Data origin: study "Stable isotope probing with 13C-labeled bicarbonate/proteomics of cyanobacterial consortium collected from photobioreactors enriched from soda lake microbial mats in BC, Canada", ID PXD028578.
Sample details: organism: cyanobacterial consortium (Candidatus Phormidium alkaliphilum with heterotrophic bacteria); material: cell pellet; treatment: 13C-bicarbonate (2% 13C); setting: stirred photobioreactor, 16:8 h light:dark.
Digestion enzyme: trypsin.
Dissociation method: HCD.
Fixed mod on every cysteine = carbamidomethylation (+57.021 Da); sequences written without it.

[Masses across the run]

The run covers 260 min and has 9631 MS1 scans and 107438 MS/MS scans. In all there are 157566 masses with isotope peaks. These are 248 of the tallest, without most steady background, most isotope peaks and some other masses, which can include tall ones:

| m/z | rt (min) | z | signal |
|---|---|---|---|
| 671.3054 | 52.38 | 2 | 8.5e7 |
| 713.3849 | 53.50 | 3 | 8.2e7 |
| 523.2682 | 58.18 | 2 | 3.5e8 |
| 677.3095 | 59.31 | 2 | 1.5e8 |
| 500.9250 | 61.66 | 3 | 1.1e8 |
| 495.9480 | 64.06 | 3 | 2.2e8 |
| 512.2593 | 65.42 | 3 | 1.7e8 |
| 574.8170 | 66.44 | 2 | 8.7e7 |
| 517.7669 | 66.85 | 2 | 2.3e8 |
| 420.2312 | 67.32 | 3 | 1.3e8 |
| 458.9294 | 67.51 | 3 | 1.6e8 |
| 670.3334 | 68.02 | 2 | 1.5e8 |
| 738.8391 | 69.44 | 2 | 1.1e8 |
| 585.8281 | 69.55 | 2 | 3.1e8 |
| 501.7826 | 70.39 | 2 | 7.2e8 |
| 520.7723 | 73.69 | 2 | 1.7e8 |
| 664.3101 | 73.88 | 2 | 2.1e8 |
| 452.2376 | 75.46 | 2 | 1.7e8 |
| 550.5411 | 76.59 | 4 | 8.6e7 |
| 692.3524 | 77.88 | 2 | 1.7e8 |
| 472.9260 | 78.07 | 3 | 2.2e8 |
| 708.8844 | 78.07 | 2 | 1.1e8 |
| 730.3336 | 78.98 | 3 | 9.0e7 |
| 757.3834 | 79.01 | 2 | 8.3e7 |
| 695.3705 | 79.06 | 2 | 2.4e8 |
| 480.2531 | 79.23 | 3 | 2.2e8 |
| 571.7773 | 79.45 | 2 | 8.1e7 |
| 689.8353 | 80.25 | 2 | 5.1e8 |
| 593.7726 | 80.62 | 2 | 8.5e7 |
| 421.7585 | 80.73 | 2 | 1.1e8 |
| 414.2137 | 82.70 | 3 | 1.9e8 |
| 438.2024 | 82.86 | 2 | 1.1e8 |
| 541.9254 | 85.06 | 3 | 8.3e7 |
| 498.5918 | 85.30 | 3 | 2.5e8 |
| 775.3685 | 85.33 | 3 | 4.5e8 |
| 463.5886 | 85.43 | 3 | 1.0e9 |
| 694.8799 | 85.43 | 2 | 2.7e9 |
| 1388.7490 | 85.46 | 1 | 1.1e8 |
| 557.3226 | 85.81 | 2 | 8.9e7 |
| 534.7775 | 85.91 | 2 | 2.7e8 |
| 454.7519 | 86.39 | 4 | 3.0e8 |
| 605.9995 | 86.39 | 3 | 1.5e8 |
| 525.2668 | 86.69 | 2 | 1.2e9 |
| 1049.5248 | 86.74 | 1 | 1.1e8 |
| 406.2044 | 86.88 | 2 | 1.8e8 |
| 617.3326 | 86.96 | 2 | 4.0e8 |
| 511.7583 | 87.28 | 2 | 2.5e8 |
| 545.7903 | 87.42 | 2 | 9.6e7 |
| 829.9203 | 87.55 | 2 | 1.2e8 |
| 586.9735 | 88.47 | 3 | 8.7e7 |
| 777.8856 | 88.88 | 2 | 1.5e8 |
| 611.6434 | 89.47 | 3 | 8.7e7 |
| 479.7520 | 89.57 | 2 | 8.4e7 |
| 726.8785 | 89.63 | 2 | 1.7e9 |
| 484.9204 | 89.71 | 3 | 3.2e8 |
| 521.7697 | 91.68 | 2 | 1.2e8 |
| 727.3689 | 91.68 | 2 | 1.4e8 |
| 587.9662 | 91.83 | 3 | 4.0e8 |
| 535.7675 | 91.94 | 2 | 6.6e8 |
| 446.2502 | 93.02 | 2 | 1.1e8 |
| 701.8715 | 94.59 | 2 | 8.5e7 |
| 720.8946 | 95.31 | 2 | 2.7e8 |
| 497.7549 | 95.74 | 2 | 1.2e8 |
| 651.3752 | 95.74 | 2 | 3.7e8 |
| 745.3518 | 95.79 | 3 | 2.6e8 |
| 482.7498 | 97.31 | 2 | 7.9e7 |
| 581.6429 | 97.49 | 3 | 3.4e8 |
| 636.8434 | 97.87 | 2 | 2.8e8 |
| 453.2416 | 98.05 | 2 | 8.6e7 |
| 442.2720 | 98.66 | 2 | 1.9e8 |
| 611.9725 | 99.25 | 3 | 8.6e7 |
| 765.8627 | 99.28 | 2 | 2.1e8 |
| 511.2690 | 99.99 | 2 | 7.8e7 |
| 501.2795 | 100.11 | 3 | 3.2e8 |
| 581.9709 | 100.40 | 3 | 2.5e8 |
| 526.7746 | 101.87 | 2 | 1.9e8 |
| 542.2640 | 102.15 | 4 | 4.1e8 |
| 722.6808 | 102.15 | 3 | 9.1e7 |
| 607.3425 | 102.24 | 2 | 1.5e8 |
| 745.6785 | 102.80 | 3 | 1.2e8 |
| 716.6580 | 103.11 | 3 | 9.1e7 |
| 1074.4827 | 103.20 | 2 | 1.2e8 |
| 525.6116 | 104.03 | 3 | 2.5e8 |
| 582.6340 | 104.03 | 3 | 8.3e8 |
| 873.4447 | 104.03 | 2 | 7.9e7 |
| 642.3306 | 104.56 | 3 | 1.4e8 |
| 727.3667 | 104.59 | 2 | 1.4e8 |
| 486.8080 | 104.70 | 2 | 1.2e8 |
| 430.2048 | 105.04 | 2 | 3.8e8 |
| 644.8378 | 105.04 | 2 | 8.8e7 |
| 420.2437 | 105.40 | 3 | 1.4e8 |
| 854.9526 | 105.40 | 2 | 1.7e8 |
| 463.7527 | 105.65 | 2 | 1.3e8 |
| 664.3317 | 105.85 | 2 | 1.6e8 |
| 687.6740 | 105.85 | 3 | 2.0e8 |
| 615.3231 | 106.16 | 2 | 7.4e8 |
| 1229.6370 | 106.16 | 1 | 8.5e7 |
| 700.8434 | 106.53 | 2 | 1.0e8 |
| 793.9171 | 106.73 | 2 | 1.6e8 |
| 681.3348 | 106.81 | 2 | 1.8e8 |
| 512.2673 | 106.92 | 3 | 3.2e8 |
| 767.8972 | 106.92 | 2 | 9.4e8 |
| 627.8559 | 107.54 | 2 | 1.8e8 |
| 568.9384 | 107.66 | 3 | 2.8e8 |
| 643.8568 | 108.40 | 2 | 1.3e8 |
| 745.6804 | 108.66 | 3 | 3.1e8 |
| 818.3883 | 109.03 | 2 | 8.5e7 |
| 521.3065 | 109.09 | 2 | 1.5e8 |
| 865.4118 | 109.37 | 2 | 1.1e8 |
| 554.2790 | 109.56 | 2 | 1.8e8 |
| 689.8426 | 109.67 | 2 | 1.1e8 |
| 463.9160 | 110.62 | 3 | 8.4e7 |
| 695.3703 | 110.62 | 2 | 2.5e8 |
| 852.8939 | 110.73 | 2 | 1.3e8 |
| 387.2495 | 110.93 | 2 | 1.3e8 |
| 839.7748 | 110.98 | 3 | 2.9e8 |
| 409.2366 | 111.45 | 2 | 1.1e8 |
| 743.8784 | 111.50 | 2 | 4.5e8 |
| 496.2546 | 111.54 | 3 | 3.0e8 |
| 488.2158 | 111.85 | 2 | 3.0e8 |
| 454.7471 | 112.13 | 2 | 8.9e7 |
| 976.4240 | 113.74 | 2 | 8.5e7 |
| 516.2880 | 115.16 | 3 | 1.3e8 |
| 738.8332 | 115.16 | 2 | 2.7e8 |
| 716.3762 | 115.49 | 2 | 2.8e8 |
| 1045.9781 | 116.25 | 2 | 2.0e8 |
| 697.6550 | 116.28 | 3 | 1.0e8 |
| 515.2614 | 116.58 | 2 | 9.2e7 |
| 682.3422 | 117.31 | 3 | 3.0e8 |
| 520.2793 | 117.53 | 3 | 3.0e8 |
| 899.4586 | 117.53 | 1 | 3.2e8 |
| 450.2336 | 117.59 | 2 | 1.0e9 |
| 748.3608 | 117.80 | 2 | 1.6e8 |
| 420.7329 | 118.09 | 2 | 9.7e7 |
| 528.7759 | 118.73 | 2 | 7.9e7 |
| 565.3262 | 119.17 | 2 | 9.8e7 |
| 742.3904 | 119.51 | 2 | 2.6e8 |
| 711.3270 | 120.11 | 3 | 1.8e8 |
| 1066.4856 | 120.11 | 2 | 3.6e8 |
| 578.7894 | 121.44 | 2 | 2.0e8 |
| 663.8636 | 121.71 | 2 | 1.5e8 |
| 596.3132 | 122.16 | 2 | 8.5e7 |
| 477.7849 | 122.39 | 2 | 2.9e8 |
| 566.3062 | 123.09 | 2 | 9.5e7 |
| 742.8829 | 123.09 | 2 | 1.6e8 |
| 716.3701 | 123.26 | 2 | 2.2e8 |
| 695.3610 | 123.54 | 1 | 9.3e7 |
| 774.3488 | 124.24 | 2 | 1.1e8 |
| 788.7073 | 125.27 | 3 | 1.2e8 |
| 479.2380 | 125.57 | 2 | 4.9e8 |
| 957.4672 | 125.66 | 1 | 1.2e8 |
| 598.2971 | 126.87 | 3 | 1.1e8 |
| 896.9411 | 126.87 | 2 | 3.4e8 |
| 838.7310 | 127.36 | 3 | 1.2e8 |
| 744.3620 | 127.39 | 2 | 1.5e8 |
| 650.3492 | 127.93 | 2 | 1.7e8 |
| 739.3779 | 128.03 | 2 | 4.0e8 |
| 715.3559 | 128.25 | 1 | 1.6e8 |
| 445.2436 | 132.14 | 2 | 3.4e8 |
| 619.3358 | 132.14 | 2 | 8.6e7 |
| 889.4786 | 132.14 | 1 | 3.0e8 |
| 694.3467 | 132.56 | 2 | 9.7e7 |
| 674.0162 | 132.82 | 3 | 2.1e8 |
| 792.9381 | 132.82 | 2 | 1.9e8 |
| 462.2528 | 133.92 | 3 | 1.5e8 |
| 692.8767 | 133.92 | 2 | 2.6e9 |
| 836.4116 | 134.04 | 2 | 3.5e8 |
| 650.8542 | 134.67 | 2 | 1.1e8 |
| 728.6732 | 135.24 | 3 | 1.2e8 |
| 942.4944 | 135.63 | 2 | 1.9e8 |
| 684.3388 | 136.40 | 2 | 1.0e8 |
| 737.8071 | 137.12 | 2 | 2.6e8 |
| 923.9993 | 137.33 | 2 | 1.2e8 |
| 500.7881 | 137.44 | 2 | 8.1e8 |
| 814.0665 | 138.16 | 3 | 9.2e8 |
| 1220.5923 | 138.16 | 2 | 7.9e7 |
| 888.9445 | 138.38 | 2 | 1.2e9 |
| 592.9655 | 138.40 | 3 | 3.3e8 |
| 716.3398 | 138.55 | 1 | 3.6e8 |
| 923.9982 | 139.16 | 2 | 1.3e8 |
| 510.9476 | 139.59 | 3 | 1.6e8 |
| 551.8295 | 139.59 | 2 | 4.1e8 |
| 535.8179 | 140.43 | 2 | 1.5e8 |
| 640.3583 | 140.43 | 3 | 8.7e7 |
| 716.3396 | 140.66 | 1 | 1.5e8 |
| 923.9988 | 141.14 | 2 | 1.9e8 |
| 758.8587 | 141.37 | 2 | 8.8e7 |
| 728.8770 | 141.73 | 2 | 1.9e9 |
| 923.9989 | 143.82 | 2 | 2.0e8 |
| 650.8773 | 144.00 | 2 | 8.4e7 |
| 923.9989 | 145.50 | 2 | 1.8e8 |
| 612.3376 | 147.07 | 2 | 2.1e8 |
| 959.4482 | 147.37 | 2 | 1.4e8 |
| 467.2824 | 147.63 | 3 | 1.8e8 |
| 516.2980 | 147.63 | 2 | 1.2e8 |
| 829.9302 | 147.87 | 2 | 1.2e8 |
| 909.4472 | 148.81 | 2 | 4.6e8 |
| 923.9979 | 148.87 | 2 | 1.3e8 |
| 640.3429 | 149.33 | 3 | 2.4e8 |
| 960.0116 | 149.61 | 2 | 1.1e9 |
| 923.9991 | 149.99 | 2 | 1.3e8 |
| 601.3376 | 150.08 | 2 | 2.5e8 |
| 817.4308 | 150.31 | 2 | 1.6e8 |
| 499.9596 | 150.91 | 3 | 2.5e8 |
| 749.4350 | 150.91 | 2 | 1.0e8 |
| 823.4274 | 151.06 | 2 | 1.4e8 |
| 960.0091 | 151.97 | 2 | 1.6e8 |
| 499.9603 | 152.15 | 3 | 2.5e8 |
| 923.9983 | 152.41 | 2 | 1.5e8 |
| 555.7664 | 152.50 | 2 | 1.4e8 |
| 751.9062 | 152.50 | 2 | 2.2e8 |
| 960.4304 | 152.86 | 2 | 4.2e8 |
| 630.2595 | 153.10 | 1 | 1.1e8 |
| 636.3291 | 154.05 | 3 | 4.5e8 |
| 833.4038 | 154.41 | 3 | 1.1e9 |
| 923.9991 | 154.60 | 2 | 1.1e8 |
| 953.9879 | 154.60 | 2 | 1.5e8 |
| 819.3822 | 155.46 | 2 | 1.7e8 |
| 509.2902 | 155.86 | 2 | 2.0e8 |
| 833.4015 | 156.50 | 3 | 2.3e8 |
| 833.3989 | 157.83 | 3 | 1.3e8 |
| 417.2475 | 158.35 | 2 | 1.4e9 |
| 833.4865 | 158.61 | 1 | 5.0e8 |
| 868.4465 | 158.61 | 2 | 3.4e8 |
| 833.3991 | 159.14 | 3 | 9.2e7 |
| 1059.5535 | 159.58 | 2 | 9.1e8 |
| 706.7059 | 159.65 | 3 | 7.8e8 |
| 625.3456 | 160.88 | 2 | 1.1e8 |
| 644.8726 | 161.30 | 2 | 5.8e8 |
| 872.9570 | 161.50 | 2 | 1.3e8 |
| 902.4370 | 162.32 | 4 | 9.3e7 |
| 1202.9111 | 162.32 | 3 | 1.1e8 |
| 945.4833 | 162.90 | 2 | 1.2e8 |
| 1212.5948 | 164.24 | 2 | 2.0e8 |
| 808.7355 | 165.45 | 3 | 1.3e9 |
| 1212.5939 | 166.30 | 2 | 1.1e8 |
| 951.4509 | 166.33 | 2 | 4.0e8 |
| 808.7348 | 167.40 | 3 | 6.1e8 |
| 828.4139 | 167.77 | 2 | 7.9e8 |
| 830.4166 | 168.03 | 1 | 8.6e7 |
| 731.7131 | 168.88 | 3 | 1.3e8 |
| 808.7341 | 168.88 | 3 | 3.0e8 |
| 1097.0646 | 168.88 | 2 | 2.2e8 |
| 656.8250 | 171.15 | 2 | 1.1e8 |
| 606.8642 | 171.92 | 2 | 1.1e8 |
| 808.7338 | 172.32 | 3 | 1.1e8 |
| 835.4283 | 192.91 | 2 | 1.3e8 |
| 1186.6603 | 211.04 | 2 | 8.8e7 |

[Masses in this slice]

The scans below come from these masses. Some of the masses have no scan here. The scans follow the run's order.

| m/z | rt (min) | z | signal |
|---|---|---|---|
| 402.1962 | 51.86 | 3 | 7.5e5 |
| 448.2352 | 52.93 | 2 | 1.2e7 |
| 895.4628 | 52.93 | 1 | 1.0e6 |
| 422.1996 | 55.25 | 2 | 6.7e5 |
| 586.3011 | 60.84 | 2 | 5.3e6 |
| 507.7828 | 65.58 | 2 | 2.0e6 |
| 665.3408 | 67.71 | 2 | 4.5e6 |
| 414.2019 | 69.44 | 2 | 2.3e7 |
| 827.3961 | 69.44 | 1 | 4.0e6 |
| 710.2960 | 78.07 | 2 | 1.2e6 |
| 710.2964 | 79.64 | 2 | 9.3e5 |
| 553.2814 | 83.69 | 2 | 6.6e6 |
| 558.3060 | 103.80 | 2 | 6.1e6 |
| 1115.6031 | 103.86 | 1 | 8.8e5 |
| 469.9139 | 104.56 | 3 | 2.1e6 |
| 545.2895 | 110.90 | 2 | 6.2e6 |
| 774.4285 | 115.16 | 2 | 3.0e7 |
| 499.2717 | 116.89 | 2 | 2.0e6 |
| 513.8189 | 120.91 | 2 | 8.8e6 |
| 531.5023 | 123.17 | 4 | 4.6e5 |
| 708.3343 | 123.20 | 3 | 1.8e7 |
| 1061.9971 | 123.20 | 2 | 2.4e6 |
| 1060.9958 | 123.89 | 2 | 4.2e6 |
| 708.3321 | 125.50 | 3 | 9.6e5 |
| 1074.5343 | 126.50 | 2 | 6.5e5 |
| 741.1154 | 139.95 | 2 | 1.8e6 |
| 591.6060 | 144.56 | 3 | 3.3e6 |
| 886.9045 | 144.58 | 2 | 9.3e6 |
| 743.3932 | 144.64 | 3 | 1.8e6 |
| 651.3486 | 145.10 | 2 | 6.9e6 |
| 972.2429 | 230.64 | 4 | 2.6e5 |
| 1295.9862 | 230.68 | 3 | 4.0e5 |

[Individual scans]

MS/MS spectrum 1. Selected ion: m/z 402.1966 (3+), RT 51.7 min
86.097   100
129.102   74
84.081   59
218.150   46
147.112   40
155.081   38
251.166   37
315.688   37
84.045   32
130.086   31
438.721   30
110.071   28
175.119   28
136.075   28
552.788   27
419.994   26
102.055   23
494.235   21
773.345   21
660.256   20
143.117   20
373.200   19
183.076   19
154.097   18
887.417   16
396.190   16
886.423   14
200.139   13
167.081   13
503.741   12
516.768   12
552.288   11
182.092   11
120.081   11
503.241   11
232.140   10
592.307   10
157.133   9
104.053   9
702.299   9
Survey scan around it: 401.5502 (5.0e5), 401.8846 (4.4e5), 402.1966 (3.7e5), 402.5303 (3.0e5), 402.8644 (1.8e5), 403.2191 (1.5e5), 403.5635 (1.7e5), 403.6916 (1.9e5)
Possible identities: {"QAEMDELRGR": "99%"}
Explained peaks: 84.045 = imm E-H2O | 86.097 = imm L/I | 102.055 = imm E | 104.053 = imm M | 175.119 = y1 | 182.092 = b2-H2O | 183.076 = b2-NH3 | 232.140 = y2 | 251.166 = y4 2+ | 315.688 = y5 2+ | 373.200 = y6 2+ | 396.190 = p-H2O 3+ | 438.721 = y7 2+ | 494.235 = y8-H2O 2+ | 503.241 = y8 2+ | 503.741 = y8 2+ iso1

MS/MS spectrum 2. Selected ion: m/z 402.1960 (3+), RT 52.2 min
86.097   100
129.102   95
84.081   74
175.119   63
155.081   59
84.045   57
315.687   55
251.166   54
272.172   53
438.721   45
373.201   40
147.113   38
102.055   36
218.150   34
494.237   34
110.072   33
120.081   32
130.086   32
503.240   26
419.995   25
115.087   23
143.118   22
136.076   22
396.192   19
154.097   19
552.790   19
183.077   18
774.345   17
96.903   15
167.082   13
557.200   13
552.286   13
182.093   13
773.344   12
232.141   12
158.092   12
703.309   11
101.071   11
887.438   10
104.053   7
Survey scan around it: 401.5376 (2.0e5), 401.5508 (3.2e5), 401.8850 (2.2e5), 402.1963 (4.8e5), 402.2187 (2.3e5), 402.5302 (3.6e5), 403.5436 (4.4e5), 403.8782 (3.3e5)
The same precursor as scan 1. Shared peaks include scan 1's y1, y2, y4 2+, y5 2+, y6 2+, y7 2+ and y8 2+.
Possible identities: {"QAEMDELRGR": "99%"}
Explained peaks: 84.045 = imm E-H2O | 86.097 = imm L/I | 101.071 = a1 | 102.055 = imm E | 104.053 = imm M | 158.092 = y1-NH3 | 175.119 = y1 | 182.093 = b2-H2O | 183.077 = b2-NH3 | 232.141 = y2 | 251.166 = y4 2+ | 315.687 = y5 2+ | 373.201 = y6 2+ | 396.192 = p-H2O 3+ | 438.721 = y7 2+ | 494.237 = y8-H2O 2+ | 503.240 = y8 2+ | 557.200 = b5-H2O

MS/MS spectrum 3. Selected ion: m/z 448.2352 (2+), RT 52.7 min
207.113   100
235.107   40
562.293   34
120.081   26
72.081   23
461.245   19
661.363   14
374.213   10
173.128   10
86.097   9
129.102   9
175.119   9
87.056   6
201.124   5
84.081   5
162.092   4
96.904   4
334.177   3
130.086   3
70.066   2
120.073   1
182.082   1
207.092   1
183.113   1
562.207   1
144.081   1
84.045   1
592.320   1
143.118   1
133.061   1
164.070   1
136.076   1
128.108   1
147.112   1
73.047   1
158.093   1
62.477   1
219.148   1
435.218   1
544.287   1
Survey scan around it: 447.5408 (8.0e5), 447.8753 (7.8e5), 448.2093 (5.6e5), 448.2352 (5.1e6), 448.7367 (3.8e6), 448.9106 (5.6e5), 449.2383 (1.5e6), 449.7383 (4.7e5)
Possible identities: {"SFVTSGAAR": "99%"}
Explained peaks: 72.081 = imm V | 120.081 = imm F | 158.093 = y1-NH3 | 173.128 = VT-CO internal | 175.119 = y1 | 183.113 = VT-H2O internal | 201.124 = VT internal | 207.113 = a2 | 235.107 = b2 | 334.177 = b3 | 374.213 = y4 | 435.218 = b4 | 461.245 = y5 | 544.287 = y6-H2O | 562.293 = y6 | 661.363 = y7

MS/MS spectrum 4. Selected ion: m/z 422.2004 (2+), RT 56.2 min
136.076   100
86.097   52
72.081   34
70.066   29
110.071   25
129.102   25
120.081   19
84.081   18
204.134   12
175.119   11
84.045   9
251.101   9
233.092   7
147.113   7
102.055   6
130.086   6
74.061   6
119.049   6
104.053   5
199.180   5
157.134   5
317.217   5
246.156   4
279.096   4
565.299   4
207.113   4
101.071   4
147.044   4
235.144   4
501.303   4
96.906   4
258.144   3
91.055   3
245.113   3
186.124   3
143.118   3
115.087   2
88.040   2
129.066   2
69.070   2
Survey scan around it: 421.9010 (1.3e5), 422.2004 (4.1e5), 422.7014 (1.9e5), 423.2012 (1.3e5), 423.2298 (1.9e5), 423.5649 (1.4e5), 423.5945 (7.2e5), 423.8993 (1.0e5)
Possible identities: {"YDTM[Oxidation]LGK": "99%"}
Explained peaks: 74.061 = imm T | 84.081 = imm K-NH3 | 86.097 = imm L/I | 88.040 = imm D | 104.053 = imm M | 129.102 = y1-H2O | 130.086 = y1-NH3 | 136.076 = imm Y | 147.113 = y1 | 186.124 = y2-H2O | 204.134 = y2 | 251.101 = a2 | 279.096 = b2 | 317.217 = y3 | 501.303 = y5-CH4SO | 565.299 = y5

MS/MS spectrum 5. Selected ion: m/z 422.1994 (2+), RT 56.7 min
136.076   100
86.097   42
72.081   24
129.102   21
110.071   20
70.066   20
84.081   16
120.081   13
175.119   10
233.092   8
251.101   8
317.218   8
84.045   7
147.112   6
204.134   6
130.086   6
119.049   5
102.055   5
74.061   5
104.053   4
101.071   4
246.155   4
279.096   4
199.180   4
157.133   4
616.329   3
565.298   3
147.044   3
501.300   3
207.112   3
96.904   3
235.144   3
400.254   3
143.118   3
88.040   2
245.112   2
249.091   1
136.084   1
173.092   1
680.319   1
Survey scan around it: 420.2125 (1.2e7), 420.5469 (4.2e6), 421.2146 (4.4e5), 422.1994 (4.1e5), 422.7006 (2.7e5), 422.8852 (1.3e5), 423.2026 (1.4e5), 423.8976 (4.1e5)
The same precursor as scan 4. Recurring here: scan 4's b2, y1, y2, y3 and y5.
Possible identities: {"YDTM[Oxidation]LGK": "99%"}
Explained peaks: 74.061 = imm T | 84.081 = imm K-NH3 | 86.097 = imm L/I | 88.040 = imm D | 104.053 = imm M | 129.102 = y1-H2O | 130.086 = y1-NH3 | 136.076 = imm Y | 147.112 = y1 | 204.134 = y2 | 249.091 = TM[Oxidation] internal | 251.101 = a2 | 279.096 = b2 | 317.218 = y3 | 400.254 = y4-CH4SO | 501.300 = y5-CH4SO | 565.298 = y5 | 616.329 = y6-CH4SO | 680.319 = y6

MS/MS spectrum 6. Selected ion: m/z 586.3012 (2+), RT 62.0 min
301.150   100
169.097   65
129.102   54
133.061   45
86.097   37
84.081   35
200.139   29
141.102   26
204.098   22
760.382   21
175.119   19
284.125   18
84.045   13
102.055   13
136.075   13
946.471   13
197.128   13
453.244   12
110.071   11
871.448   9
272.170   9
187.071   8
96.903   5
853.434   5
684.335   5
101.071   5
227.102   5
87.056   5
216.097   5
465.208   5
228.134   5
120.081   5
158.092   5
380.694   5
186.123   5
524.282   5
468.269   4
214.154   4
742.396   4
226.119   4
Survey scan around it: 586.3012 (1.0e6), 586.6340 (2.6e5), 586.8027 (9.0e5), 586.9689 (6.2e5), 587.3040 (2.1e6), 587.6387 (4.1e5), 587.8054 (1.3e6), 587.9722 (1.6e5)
Possible identities: {"EGGKVASIEPAN": "90%"}
Explained peaks: 84.045 = imm E-H2O | 84.081 = imm K-NH3 | 86.097 = imm L/I | 87.056 = imm N | 102.055 = a1 | 133.061 = y1 | 141.102 = PA-CO internal | 169.097 = PA internal | 186.123 = GK internal | 187.071 = b2 | 204.098 = y2 | 216.097 = a3 | 227.102 = EP internal | 284.125 = y3-NH3 | 301.150 = y3 | 453.244 = b5-H2O | 524.282 = b6-H2O | 853.434 = b9-H2O | 871.448 = b9

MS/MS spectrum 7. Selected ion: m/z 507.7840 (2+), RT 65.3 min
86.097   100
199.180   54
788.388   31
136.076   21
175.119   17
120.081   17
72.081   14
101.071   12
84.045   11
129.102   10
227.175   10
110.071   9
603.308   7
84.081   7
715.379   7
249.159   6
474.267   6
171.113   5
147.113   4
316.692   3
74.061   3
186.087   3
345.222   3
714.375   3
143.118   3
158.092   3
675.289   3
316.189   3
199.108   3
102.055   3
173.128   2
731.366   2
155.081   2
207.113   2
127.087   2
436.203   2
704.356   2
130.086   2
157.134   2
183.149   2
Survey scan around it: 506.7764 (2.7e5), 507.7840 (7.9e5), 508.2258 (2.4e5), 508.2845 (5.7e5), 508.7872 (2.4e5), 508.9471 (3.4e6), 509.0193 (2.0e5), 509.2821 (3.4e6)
Possible identities: {"LIGQEEAVR": "99%"}
Explained peaks: 72.081 = imm V | 84.045 = imm E-H2O | 86.097 = imm L/I | 101.071 = imm Q | 102.055 = imm E | 143.118 = IG-CO internal | 158.092 = y1-NH3 | 171.113 = IG internal | 175.119 = y1 | 186.087 = GQ internal | 199.180 = a2 | 227.175 = b2 | 345.222 = y3 | 474.267 = y4 | 603.308 = y5 | 731.366 = y6 | 788.388 = y7

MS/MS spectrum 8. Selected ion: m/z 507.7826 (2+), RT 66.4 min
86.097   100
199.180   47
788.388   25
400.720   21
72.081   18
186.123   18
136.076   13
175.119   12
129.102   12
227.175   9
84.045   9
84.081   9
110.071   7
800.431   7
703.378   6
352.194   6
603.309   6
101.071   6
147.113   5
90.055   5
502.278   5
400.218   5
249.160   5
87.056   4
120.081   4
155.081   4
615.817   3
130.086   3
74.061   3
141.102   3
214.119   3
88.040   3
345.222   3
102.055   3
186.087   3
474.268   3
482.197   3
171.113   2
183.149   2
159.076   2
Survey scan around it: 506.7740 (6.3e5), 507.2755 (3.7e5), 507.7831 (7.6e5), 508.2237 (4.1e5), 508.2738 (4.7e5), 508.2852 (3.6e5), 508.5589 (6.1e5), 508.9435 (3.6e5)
Same precursor as scan 7. The peaks in common include that scan's b2, y1, y3, y4, y5 and y7.
Possible identities: {"LIGQEEAVR": "98%"}
Explained peaks: 72.081 = imm V | 84.045 = imm E-H2O | 86.097 = imm L/I | 101.071 = imm Q | 102.055 = imm E | 171.113 = IG internal | 175.119 = y1 | 186.087 = GQ internal | 199.180 = a2 | 227.175 = b2 | 345.222 = y3 | 474.268 = y4 | 603.309 = y5 | 788.388 = y7

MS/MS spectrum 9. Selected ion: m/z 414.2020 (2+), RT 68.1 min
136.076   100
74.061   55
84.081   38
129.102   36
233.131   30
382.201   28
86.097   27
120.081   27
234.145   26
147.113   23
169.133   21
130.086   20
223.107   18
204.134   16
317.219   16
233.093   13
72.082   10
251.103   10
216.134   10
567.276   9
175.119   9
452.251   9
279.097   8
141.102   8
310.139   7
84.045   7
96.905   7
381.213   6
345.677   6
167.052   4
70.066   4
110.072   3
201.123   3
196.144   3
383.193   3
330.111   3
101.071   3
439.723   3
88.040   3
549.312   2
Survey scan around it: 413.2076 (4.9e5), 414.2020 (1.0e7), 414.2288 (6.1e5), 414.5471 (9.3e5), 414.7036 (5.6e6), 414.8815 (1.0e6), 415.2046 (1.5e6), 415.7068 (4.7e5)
Relative to scan 5, the neutral mass is about 15.99 Da lighter. The peaks in common include scan 5's b2, y1, y2 and y3. Moved by the same mass: scan 5's y5 to 549.312.
Possible identities: {"YDTMLGK": "90%"}
Explained peaks: 74.061 = imm T | 84.081 = imm K-NH3 | 86.097 = imm L/I | 88.040 = imm D | 129.102 = y1-H2O | 130.086 = y1-NH3 | 136.076 = imm Y | 147.113 = y1 | 204.134 = y2 | 251.103 = a2 | 279.097 = b2 | 317.219 = y3 | 549.312 = y5

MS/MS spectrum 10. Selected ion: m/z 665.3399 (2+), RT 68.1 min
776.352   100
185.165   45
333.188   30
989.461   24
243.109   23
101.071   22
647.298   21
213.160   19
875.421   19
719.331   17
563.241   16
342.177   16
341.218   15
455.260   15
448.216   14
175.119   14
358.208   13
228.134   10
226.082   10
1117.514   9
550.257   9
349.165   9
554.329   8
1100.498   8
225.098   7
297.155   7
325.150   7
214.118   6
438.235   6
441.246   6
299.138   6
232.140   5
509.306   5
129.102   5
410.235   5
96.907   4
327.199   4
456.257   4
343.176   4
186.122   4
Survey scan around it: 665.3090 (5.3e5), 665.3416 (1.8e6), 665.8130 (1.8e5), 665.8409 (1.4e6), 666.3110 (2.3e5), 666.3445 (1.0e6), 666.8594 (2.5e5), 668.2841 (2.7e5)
Possible identities: {"IVQNVGGVDDTGR": "99%"}
Explained peaks: 101.071 = imm Q | 175.119 = y1 | 185.165 = a2 | 186.122 = NV-CO internal | 213.160 = b2 | 214.118 = NV internal | 228.134 = VQ internal | 232.140 = y2 | 243.109 = QN internal | 333.188 = y3 | 341.218 = b3 | 342.177 = VQN internal | 438.235 = b4-NH3 | 441.246 = VQNV internal | 448.216 = y4 | 455.260 = b4 | 550.257 = y11-H2O 2+ | 554.329 = b5 | 563.241 = y5 | 719.331 = y7 | 776.352 = y8 | 875.421 = y9 | 989.461 = y10 | 1100.498 = y11-NH3 | 1117.514 = y11

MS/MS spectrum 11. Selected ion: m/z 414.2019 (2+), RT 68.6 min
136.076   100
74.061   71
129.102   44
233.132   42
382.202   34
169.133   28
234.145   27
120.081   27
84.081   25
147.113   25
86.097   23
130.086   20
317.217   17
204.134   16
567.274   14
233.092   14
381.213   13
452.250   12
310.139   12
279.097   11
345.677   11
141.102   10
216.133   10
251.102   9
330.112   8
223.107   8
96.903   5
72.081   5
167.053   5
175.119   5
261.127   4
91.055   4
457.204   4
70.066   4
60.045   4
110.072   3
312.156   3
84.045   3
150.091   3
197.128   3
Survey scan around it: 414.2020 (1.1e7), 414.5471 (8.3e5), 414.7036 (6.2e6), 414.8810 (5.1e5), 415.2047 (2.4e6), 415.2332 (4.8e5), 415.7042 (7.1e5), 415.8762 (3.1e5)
The same precursor as scan 9. The peaks in common include scan 9's b2, y1, y2 and y3.
Possible identities: {"YDTMLGK": "85%", "something else": "15%"}
Explained peaks: 74.061 = imm T | 84.081 = imm K-NH3 | 86.097 = imm L/I | 129.102 = y1-H2O | 130.086 = y1-NH3 | 136.076 = imm Y | 147.113 = y1 | 204.134 = y2 | 251.102 = a2 | 279.097 = b2 | 317.217 = y3

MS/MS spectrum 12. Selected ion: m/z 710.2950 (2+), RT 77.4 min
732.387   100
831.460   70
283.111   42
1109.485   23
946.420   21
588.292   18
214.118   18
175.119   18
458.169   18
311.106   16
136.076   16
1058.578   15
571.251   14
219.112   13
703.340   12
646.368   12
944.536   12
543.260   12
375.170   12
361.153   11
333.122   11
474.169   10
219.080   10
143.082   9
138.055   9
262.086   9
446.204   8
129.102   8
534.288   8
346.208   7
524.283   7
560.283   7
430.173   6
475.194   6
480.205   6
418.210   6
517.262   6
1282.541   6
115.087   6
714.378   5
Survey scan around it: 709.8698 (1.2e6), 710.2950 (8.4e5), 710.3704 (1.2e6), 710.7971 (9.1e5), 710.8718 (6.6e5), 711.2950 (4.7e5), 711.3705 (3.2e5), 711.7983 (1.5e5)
Possible identities: {"M[Oxidation]YYDQDANLDR": "90%"}
Explained peaks: 136.076 = imm Y | 175.119 = y1 | 283.111 = a2 | 311.106 = b2 | 474.169 = b3 | 703.340 = y6 | 946.420 = y8 | 1109.485 = y9

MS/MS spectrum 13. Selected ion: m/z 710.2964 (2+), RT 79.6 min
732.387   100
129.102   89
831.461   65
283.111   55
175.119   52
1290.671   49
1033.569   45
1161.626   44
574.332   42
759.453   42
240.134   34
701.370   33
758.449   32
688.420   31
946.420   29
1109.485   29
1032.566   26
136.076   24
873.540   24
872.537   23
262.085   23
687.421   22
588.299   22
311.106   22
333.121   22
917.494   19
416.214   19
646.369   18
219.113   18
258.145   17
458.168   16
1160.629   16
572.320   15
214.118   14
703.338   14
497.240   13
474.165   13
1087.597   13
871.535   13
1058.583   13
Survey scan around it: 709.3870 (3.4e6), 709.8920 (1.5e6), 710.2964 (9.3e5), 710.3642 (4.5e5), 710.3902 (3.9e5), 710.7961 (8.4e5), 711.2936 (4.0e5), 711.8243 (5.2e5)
Same precursor as scan 12, but 2 min later. Shared peaks include that scan's b2, b3, y1, y6, y8 and y9.
Possible identities: {"M[Oxidation]YYDQDANLDR": "99%"}
Explained peaks: 136.076 = imm Y | 175.119 = y1 | 283.111 = a2 | 311.106 = b2 | 474.165 = b3 | 703.338 = y6 | 946.420 = y8 | 1109.485 = y9

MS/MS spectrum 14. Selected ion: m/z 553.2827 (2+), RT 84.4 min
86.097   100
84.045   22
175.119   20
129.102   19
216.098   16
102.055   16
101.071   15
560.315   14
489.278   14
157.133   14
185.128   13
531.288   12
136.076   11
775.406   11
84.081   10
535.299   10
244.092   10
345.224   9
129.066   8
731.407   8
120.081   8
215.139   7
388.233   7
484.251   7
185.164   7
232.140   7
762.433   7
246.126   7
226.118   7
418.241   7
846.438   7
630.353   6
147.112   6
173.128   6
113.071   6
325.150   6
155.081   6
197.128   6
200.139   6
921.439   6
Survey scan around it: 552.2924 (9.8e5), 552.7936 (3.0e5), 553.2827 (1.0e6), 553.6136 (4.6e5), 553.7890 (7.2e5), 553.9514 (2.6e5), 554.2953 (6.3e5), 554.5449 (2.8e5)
Possible identities: {"IGGM[Oxidation]TVADLGR": "90%"}
Explained peaks: 86.097 = imm L/I | 175.119 = y1 | 200.139 = a3 | 232.140 = y2 | 345.224 = y3 | 531.288 = y5 | 630.353 = y6 | 731.407 = y7

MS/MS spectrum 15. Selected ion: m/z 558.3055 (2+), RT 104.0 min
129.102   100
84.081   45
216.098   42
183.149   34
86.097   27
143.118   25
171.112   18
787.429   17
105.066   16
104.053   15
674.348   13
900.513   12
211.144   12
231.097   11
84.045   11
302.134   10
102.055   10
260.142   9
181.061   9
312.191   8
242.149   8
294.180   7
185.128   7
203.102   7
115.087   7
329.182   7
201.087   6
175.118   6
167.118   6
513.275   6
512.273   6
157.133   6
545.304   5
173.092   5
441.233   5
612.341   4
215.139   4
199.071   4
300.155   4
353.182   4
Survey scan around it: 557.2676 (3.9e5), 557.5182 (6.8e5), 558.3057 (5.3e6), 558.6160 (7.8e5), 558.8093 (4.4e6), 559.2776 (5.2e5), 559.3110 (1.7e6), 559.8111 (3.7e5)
Possible identities: {"SQILEELQR": "99%"}
Explained peaks: 84.045 = imm E-H2O | 86.097 = imm L/I | 102.055 = imm E | 175.118 = y1 | 199.071 = b2-NH3 | 216.098 = b2 | 329.182 = b3 | 545.304 = y4 | 674.348 = y5 | 787.429 = y6 | 900.513 = y7

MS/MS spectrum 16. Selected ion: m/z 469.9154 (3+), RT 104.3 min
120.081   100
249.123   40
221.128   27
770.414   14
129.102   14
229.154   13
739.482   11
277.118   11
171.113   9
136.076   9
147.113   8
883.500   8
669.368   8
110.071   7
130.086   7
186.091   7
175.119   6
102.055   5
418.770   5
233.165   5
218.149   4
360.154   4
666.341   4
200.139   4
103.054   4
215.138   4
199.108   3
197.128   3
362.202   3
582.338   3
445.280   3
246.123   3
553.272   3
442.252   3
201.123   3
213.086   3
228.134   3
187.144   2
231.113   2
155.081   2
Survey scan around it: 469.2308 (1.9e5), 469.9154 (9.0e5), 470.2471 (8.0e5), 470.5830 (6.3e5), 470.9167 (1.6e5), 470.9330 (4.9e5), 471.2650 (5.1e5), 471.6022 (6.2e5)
Possible identities: not identified

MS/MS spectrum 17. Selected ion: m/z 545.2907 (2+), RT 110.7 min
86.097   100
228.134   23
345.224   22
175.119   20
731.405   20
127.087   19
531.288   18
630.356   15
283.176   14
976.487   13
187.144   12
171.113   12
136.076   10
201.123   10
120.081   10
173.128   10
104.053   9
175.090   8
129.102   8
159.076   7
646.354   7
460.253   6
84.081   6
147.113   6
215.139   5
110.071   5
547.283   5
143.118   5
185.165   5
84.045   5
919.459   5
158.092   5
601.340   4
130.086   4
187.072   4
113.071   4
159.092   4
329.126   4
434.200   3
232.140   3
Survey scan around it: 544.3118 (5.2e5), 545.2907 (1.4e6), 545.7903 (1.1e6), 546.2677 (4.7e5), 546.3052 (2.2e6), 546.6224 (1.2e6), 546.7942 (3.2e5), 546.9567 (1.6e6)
Against scan 14, this peptide measures about 15.98 Da lighter. Shared peaks include that scan's y1, y2, y3, y5, y6 and y7.
Possible identities: {"IGGMTVADLGR": "99%"}
Explained peaks: 86.097 = imm L/I | 104.053 = imm M | 143.118 = a2 | 158.092 = y1-NH3 | 159.076 = AD-CO internal | 171.113 = b2 | 173.128 = TV-CO internal | 175.119 = y1 | 187.072 = AD internal | 201.123 = TV internal | 228.134 = b3 | 232.140 = y2 | 345.224 = y3 | 460.253 = y4 | 531.288 = y5 | 630.356 = y6 | 731.405 = y7 | 919.459 = y9 | 976.487 = y10

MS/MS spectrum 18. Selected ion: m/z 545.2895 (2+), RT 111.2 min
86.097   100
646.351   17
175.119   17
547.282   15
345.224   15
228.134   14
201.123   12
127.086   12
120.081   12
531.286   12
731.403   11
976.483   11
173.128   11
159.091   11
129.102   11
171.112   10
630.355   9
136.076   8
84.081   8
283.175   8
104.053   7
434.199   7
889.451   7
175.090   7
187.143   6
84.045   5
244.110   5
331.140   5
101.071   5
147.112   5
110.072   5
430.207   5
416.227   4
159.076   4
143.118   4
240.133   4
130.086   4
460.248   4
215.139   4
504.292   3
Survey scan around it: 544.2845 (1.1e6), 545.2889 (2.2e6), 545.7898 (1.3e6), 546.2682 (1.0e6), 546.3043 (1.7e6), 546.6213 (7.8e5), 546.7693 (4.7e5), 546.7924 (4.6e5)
The same precursor as scan 17. Shared peaks include that scan's b3, y1, y3, y4, y5, y6, y7 and y10.
Possible identities: {"IGGMTVADLGR": "99%"}
Explained peaks: 86.097 = imm L/I | 104.053 = imm M | 143.118 = a2 | 171.112 = b2 | 173.128 = TV-CO internal | 175.119 = y1 | 201.123 = TV internal | 228.134 = b3 | 345.224 = y3 | 460.248 = y4 | 531.286 = y5 | 630.355 = y6 | 731.403 = y7 | 976.483 = y10

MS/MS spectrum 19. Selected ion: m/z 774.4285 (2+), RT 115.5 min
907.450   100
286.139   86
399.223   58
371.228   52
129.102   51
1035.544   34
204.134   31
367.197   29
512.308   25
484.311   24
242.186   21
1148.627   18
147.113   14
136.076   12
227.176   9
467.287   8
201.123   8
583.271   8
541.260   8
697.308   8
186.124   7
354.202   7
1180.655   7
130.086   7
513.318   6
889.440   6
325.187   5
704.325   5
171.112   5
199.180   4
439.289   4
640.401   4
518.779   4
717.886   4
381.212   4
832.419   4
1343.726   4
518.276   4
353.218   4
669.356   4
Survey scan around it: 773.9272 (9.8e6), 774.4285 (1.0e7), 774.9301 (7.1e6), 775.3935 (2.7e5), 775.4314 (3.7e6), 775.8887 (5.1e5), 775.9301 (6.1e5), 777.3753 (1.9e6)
Possible identities: unknown
Part of the spectrum fits: LGDILKPLNSEYGK (2+), giving 147.113 = y1 | 171.112 = b2 | 204.134 = y2 | 286.139 = b3 | 367.197 = y3 | 399.223 = b4 | 512.308 = b5 | 583.271 = y5 | 640.401 = b6 | 907.450 = y8 | 1035.544 = y9 | 1148.627 = y10 | 1180.655 = b11 | 1343.726 = b12

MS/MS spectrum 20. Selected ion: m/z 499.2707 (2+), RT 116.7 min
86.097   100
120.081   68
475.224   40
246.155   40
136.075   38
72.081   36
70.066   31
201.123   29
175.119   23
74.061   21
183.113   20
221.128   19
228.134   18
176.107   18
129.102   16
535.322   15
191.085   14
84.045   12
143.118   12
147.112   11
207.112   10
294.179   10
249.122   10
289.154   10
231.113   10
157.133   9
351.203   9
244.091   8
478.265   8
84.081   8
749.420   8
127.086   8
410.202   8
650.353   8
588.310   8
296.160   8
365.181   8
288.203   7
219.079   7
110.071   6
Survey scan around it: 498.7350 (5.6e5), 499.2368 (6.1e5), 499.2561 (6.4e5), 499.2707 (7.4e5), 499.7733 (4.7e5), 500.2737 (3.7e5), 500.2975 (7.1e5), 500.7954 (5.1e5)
Possible identities: {"FTVINEFK": "60%", "something else": "40%"}
Explained peaks: 72.081 = imm V | 74.061 = imm T | 84.045 = imm E-H2O | 84.081 = imm K-NH3 | 86.097 = imm L/I | 120.081 = imm F | 129.102 = y1-H2O | 147.112 = y1 | 221.128 = a2 | 231.113 = b2-H2O | 249.122 = b2 | 294.179 = y2 | 650.353 = y5 | 749.420 = y6

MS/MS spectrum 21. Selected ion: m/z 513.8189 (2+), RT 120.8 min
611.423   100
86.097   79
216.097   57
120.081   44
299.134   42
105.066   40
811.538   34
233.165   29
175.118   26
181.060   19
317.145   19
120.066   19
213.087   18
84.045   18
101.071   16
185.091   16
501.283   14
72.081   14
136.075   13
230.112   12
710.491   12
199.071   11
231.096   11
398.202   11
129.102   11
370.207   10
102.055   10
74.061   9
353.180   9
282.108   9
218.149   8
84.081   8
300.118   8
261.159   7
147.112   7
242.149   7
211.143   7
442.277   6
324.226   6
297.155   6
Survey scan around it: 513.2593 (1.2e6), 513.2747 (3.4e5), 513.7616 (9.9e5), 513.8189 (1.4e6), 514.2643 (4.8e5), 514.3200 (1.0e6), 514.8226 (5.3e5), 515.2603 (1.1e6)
Possible identities: {"SQTVPLLIR": "99%"}
Explained peaks: 72.081 = imm V | 74.061 = imm T | 84.045 = imm Q-NH3 | 86.097 = imm L/I | 101.071 = imm Q | 175.118 = y1 | 199.071 = b2-NH3 | 211.143 = PL internal | 216.097 = b2 | 230.112 = QT internal | 299.134 = b3-H2O | 300.118 = b3-NH3 | 317.145 = b3 | 324.226 = PLL internal | 398.202 = b4-H2O | 611.423 = y5 | 710.491 = y6 | 811.538 = y7

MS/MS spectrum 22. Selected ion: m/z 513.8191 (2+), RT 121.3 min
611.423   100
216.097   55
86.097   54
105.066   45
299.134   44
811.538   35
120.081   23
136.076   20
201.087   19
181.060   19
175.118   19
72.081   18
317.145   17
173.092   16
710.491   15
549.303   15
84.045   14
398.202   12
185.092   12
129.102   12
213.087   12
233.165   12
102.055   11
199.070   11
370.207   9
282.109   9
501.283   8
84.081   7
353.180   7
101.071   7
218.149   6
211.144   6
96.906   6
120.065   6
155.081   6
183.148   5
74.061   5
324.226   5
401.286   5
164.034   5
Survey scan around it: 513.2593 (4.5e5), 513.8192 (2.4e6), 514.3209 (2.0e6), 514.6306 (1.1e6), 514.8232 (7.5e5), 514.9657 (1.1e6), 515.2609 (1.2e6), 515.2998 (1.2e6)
Same precursor as scan 21. Shared peaks include scan 21's b2, b3, y1, y5, y6 and y7.
Possible identities: {"SQTVPLLIR": "99%"}
Explained peaks: 72.081 = imm V | 74.061 = imm T | 84.045 = imm Q-NH3 | 86.097 = imm L/I | 101.071 = imm Q | 175.118 = y1 | 183.148 = PL-CO internal | 199.070 = b2-NH3 | 211.144 = PL internal | 216.097 = b2 | 299.134 = b3-H2O | 317.145 = b3 | 324.226 = PLL internal | 398.202 = b4-H2O | 401.286 = y3 | 611.423 = y5 | 710.491 = y6 | 811.538 = y7

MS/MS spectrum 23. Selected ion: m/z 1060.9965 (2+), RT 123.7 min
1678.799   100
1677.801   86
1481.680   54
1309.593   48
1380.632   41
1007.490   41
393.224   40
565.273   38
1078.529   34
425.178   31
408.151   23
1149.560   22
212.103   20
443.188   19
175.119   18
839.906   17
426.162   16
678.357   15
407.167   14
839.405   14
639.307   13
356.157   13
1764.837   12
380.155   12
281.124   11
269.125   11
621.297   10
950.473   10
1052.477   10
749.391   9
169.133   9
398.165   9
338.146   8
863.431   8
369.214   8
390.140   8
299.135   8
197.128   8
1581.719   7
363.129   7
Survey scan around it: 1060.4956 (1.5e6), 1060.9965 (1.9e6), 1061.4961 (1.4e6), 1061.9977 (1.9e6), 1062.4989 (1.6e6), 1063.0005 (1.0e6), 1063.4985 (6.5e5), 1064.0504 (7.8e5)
Possible identities: {"GPNSSPVTACAAGSNAIGDAFR isolated at M+1": "99%"}
Explained peaks: 169.133 = PV-CO internal | 175.119 = y1 | 197.128 = PV internal | 212.103 = PN internal | 269.125 = b3 | 281.124 = PNS-H2O internal | 299.135 = PNS internal | 338.146 = b4-H2O | 356.157 = b4 | 369.214 = PVTA internal | 393.224 = y3 | 425.178 = b5-H2O | 426.162 = b5-NH3 | 443.188 = b5 | 565.273 = y5 | 621.297 = b7-H2O | 639.307 = b7 | 678.357 = y6 | 749.391 = y7 | 839.405 = y17 2+ | 839.906 = y17 2+ iso1 | 863.431 = y8 | 950.473 = y9 | 1007.490 = y10 | 1078.529 = y11 | 1149.560 = y12 | 1309.593 = y13 | 1380.632 = y14 | 1481.680 = y15 | 1677.801 = y17 | 1678.799 = y17 iso1 | 1764.837 = y18

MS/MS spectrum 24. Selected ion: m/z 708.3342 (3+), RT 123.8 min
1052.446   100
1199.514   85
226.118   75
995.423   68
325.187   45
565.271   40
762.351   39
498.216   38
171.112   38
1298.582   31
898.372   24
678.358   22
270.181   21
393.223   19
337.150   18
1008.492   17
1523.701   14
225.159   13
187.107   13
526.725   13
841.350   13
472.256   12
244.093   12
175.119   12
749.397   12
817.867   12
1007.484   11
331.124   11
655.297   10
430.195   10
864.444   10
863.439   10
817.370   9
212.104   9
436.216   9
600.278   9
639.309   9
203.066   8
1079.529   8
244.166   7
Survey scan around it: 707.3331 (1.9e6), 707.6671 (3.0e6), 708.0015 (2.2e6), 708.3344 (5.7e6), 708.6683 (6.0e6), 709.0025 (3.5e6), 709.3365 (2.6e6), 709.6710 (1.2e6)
Possible identities: {"GPNSSPVTACAAGSNAIGDAFR isolated at M+3": "90%"}
Explained peaks: 175.119 = y1 | 393.223 = y3 | 565.271 = y5 | 639.309 = b7 | 655.297 = y13 2+ | 678.358 = y6 | 749.397 = y7 | 863.439 = y8 | 864.444 = y8 iso1 | 1007.484 = y10 | 1008.492 = y10 iso1

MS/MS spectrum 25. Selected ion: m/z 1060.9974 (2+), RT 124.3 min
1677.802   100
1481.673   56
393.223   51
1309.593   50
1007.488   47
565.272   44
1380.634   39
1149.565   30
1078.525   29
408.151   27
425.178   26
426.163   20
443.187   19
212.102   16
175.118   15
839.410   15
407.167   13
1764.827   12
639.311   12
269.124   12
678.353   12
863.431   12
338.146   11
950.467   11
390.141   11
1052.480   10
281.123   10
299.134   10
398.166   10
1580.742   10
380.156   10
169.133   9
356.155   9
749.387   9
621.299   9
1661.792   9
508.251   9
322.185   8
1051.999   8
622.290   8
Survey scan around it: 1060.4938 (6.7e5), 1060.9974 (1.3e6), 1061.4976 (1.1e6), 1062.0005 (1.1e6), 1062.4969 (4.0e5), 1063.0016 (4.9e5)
Possible identities: {"GPNSSPVTACAAGSNAIGDAFR isolated at M+1": "99%"}
Explained peaks: 175.118 = y1 | 212.102 = PN internal | 269.124 = b3 | 281.123 = PNS-H2O internal | 299.134 = PNS internal | 322.185 = y2 | 338.146 = b4-H2O | 356.155 = b4 | 393.223 = y3 | 425.178 = b5-H2O | 426.163 = b5-NH3 | 443.187 = b5 | 508.251 = y4 | 565.272 = y5 | 621.299 = b7-H2O | 639.311 = b7 | 678.353 = y6 | 749.387 = y7 | 839.410 = y17 2+ | 863.431 = y8 | 950.467 = y9 | 1007.488 = y10 | 1078.525 = y11 | 1149.565 = y12 | 1309.593 = y13 | 1380.634 = y14 | 1481.673 = y15 | 1580.742 = y16 | 1677.802 = y17 | 1764.827 = y18

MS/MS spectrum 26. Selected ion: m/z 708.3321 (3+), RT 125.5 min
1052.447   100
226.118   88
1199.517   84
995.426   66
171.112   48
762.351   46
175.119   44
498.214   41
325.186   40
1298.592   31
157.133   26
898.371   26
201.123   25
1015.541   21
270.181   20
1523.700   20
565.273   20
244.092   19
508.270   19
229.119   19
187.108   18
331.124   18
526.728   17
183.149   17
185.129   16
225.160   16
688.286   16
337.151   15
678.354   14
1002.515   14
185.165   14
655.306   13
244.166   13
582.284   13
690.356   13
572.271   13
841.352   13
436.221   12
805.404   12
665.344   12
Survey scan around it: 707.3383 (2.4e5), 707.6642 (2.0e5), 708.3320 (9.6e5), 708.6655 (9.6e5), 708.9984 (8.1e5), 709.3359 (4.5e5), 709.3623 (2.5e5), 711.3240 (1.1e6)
Possible identities: {"GPNSSPVTACAAGSNAIGDAFR isolated at M+3": "25%", "GPN[Deamidated]SSPVTACAAGSNAIGDAFR isolated at M+2": "25%", "something else": "50%"}
Explained peaks, assuming the first: 175.119 = y1 | 565.273 = y5 | 655.306 = y13 2+ | 678.354 = y6

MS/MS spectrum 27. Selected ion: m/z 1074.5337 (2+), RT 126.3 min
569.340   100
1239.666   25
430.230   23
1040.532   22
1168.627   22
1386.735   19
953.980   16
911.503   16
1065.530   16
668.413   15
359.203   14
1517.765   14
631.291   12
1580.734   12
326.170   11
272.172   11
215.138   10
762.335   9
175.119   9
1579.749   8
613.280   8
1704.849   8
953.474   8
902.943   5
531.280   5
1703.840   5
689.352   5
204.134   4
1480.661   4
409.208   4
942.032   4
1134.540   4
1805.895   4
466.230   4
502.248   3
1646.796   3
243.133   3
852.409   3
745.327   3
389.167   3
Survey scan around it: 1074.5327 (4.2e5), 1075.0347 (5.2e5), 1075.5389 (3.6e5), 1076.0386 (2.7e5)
Possible identities: {"EITTGEMFAKDNEIPISPR": "99%"}
Explained peaks: 175.119 = y1 | 215.138 = a2 | 243.133 = b2 | 272.172 = y2 | 326.170 = b3-H2O | 359.203 = y3 | 389.167 = TTGE internal | 502.248 = b5 | 569.340 = y5 | 613.280 = b6-H2O | 631.291 = b6 | 762.335 = b7 | 902.943 = y16 2+ | 953.474 = y17 2+ | 953.980 = y17 2+ iso1 | 1040.532 = y9 | 1065.530 = p-H2O 2+ | 1168.627 = y10 | 1239.666 = y11 | 1386.735 = y12 | 1517.765 = y13 | 1579.749 = b14 | 1646.796 = y14 | 1703.840 = y15 | 1704.849 = y15 iso1

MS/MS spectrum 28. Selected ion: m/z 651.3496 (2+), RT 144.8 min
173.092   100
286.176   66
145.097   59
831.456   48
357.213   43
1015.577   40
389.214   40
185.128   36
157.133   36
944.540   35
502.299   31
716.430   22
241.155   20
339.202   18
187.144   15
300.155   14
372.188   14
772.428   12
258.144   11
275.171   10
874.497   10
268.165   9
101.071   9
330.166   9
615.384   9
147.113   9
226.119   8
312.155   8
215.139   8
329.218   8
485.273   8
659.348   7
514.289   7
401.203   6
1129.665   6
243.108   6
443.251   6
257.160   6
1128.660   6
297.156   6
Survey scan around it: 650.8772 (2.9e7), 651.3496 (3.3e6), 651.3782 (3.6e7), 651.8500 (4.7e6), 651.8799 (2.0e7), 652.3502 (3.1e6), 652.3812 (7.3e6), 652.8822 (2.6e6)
Possible identities: {"ALDMVLNQIER": "90%"}
Explained peaks: 101.071 = imm Q | 157.133 = a2 | 185.128 = b2 | 300.155 = b3 | 659.348 = y5 | 772.428 = y6

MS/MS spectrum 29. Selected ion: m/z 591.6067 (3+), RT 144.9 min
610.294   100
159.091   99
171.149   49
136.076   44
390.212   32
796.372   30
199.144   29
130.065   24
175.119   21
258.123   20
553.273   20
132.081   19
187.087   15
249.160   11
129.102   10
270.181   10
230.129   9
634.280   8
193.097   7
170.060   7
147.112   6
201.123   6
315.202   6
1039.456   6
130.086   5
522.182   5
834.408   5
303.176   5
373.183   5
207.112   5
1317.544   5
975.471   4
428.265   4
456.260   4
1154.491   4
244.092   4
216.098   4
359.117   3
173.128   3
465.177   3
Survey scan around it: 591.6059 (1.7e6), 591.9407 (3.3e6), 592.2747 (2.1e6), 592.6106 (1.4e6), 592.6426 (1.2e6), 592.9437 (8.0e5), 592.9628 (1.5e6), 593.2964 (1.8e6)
Possible identities: {"VVAWYDNEWGYSQR": "99%"}
Explained peaks: 136.076 = imm Y | 159.091 = imm W | 171.149 = a2 | 175.119 = y1 | 199.144 = b2 | 216.098 = SQ internal | 230.129 = AW-CO internal | 244.092 = NE internal | 258.123 = AW internal | 270.181 = b3 | 303.176 = y2 | 359.117 = DNE internal | 373.183 = y3-NH3 | 390.212 = y3 | 428.265 = a4 | 456.260 = b4 | 465.177 = WYD internal | 522.182 = YDNE internal | 553.273 = y4 | 610.294 = y5 | 796.372 = y6 | 1039.456 = y8 | 1154.491 = y9 | 1317.544 = y10

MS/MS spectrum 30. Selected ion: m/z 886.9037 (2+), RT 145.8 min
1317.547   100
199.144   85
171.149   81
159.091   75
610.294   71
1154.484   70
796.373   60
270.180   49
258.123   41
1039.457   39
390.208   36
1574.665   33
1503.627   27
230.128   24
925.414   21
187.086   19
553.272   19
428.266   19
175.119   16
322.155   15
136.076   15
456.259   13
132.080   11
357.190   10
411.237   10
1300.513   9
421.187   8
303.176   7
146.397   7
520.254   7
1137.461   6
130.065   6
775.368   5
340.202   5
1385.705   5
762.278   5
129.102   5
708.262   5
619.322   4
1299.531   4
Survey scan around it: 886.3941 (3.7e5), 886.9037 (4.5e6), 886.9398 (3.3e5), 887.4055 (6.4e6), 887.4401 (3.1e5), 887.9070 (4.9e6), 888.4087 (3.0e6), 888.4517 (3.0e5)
Same neutral mass as scan 29, in a different charge state. Recurring here: that scan's y2, y3, y4, y5, y6, y8, y9 and y10.
Possible identities: {"VVAWYDNEWGYSQR": "99%"}
Explained peaks: 136.076 = imm Y | 159.091 = imm W | 171.149 = a2 | 175.119 = y1 | 199.144 = b2 | 230.128 = AW-CO internal | 258.123 = AW internal | 270.180 = b3 | 303.176 = y2 | 357.190 = VAW internal | 390.208 = y3 | 421.187 = AWY internal | 428.266 = a4 | 456.259 = b4 | 520.254 = VAWY internal | 553.272 = y4 | 610.294 = y5 | 619.322 = b5 | 796.373 = y6 | 925.414 = y7 | 1039.457 = y8 | 1137.461 = y9-NH3 | 1154.484 = y9 | 1299.531 = y10-H2O | 1300.513 = y10-NH3 | 1317.547 = y10 | 1503.627 = y11 | 1574.665 = y12

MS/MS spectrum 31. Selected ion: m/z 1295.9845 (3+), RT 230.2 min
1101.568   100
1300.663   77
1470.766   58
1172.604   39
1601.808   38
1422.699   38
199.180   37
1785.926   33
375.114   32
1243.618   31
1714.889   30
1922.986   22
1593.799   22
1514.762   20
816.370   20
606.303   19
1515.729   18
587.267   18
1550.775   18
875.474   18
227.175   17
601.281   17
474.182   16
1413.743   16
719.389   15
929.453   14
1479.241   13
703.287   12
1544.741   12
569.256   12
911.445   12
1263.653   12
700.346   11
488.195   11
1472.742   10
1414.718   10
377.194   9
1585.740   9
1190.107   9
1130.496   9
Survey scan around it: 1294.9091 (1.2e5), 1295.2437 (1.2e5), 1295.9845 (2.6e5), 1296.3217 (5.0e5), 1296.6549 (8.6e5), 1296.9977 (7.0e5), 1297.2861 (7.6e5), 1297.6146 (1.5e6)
Possible identities: {"LISDGDVSAAISCAFAGTNIHALMGIGAAPEGVISAAAMR": "99%"}
Explained peaks: 199.180 = a2 | 227.175 = b2 | 375.114 = SDGD internal | 377.194 = y3 | 601.281 = b6 | 606.303 = y6 | 700.346 = b7 | 719.389 = y7 | 875.474 = y9 | 911.445 = b10-H2O | 929.453 = b10 | 1101.568 = y11 | 1172.604 = y12 | 1190.107 = y25 2+ | 1263.653 = y26 2+ | 1300.663 = y14 | 1413.743 = y15 | 1422.699 = y29 2+ | 1470.766 = y16 | 1479.241 = y30 2+ | 1514.762 = y31 2+ | 1593.799 = y33 2+ | 1601.808 = y17 | 1714.889 = y18 | 1785.926 = y19 | 1922.986 = y20

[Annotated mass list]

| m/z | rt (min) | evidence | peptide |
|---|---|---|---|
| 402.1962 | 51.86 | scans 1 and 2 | QAEMDELRGR |
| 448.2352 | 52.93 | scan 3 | SFVTSGAAR |
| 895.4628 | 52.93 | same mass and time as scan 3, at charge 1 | SFVTSGAAR |
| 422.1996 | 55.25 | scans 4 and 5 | YDTM[Oxidation]LGK |
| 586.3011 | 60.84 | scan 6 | EGGKVASIEPAN |
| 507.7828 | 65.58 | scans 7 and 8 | LIGQEEAVR |
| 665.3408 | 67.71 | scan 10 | IVQNVGGVDDTGR |
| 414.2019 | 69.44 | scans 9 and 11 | YDTMLGK |
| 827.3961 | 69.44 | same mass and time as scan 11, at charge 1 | YDTMLGK |
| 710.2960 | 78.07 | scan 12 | M[Oxidation]YYDQDANLDR |
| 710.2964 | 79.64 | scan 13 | M[Oxidation]YYDQDANLDR |
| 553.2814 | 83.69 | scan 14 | IGGM[Oxidation]TVADLGR |
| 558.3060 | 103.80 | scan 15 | SQILEELQR |
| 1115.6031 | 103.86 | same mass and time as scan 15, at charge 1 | SQILEELQR |
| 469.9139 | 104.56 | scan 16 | unassigned |
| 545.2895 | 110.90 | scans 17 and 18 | IGGMTVADLGR |
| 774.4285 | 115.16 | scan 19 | unassigned |
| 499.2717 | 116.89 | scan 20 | FTVINEFK (uncertain) |
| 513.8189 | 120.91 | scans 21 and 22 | SQTVPLLIR |
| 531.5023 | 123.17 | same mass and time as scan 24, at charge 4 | GPNSSPVTACAAGSNAIGDAFR isolated at M+3 |
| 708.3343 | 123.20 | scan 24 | GPNSSPVTACAAGSNAIGDAFR isolated at M+3 |
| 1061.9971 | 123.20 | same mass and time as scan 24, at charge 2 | GPNSSPVTACAAGSNAIGDAFR isolated at M+3 |
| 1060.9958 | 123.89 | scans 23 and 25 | GPNSSPVTACAAGSNAIGDAFR isolated at M+1 |
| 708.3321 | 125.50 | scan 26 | GPNSSPVTACAAGSNAIGDAFR isolated at M+3 (only a guess) |
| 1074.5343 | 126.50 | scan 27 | EITTGEMFAKDNEIPISPR |
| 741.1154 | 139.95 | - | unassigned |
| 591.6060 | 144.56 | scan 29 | VVAWYDNEWGYSQR |
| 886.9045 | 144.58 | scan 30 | VVAWYDNEWGYSQR |
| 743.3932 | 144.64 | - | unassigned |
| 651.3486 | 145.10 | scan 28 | ALDMVLNQIER |
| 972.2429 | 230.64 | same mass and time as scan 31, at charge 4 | LISDGDVSAAISCAFAGTNIHALMGIGAAPEGVISAAAMR |
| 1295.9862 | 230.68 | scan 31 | LISDGDVSAAISCAFAGTNIHALMGIGAAPEGVISAAAMR |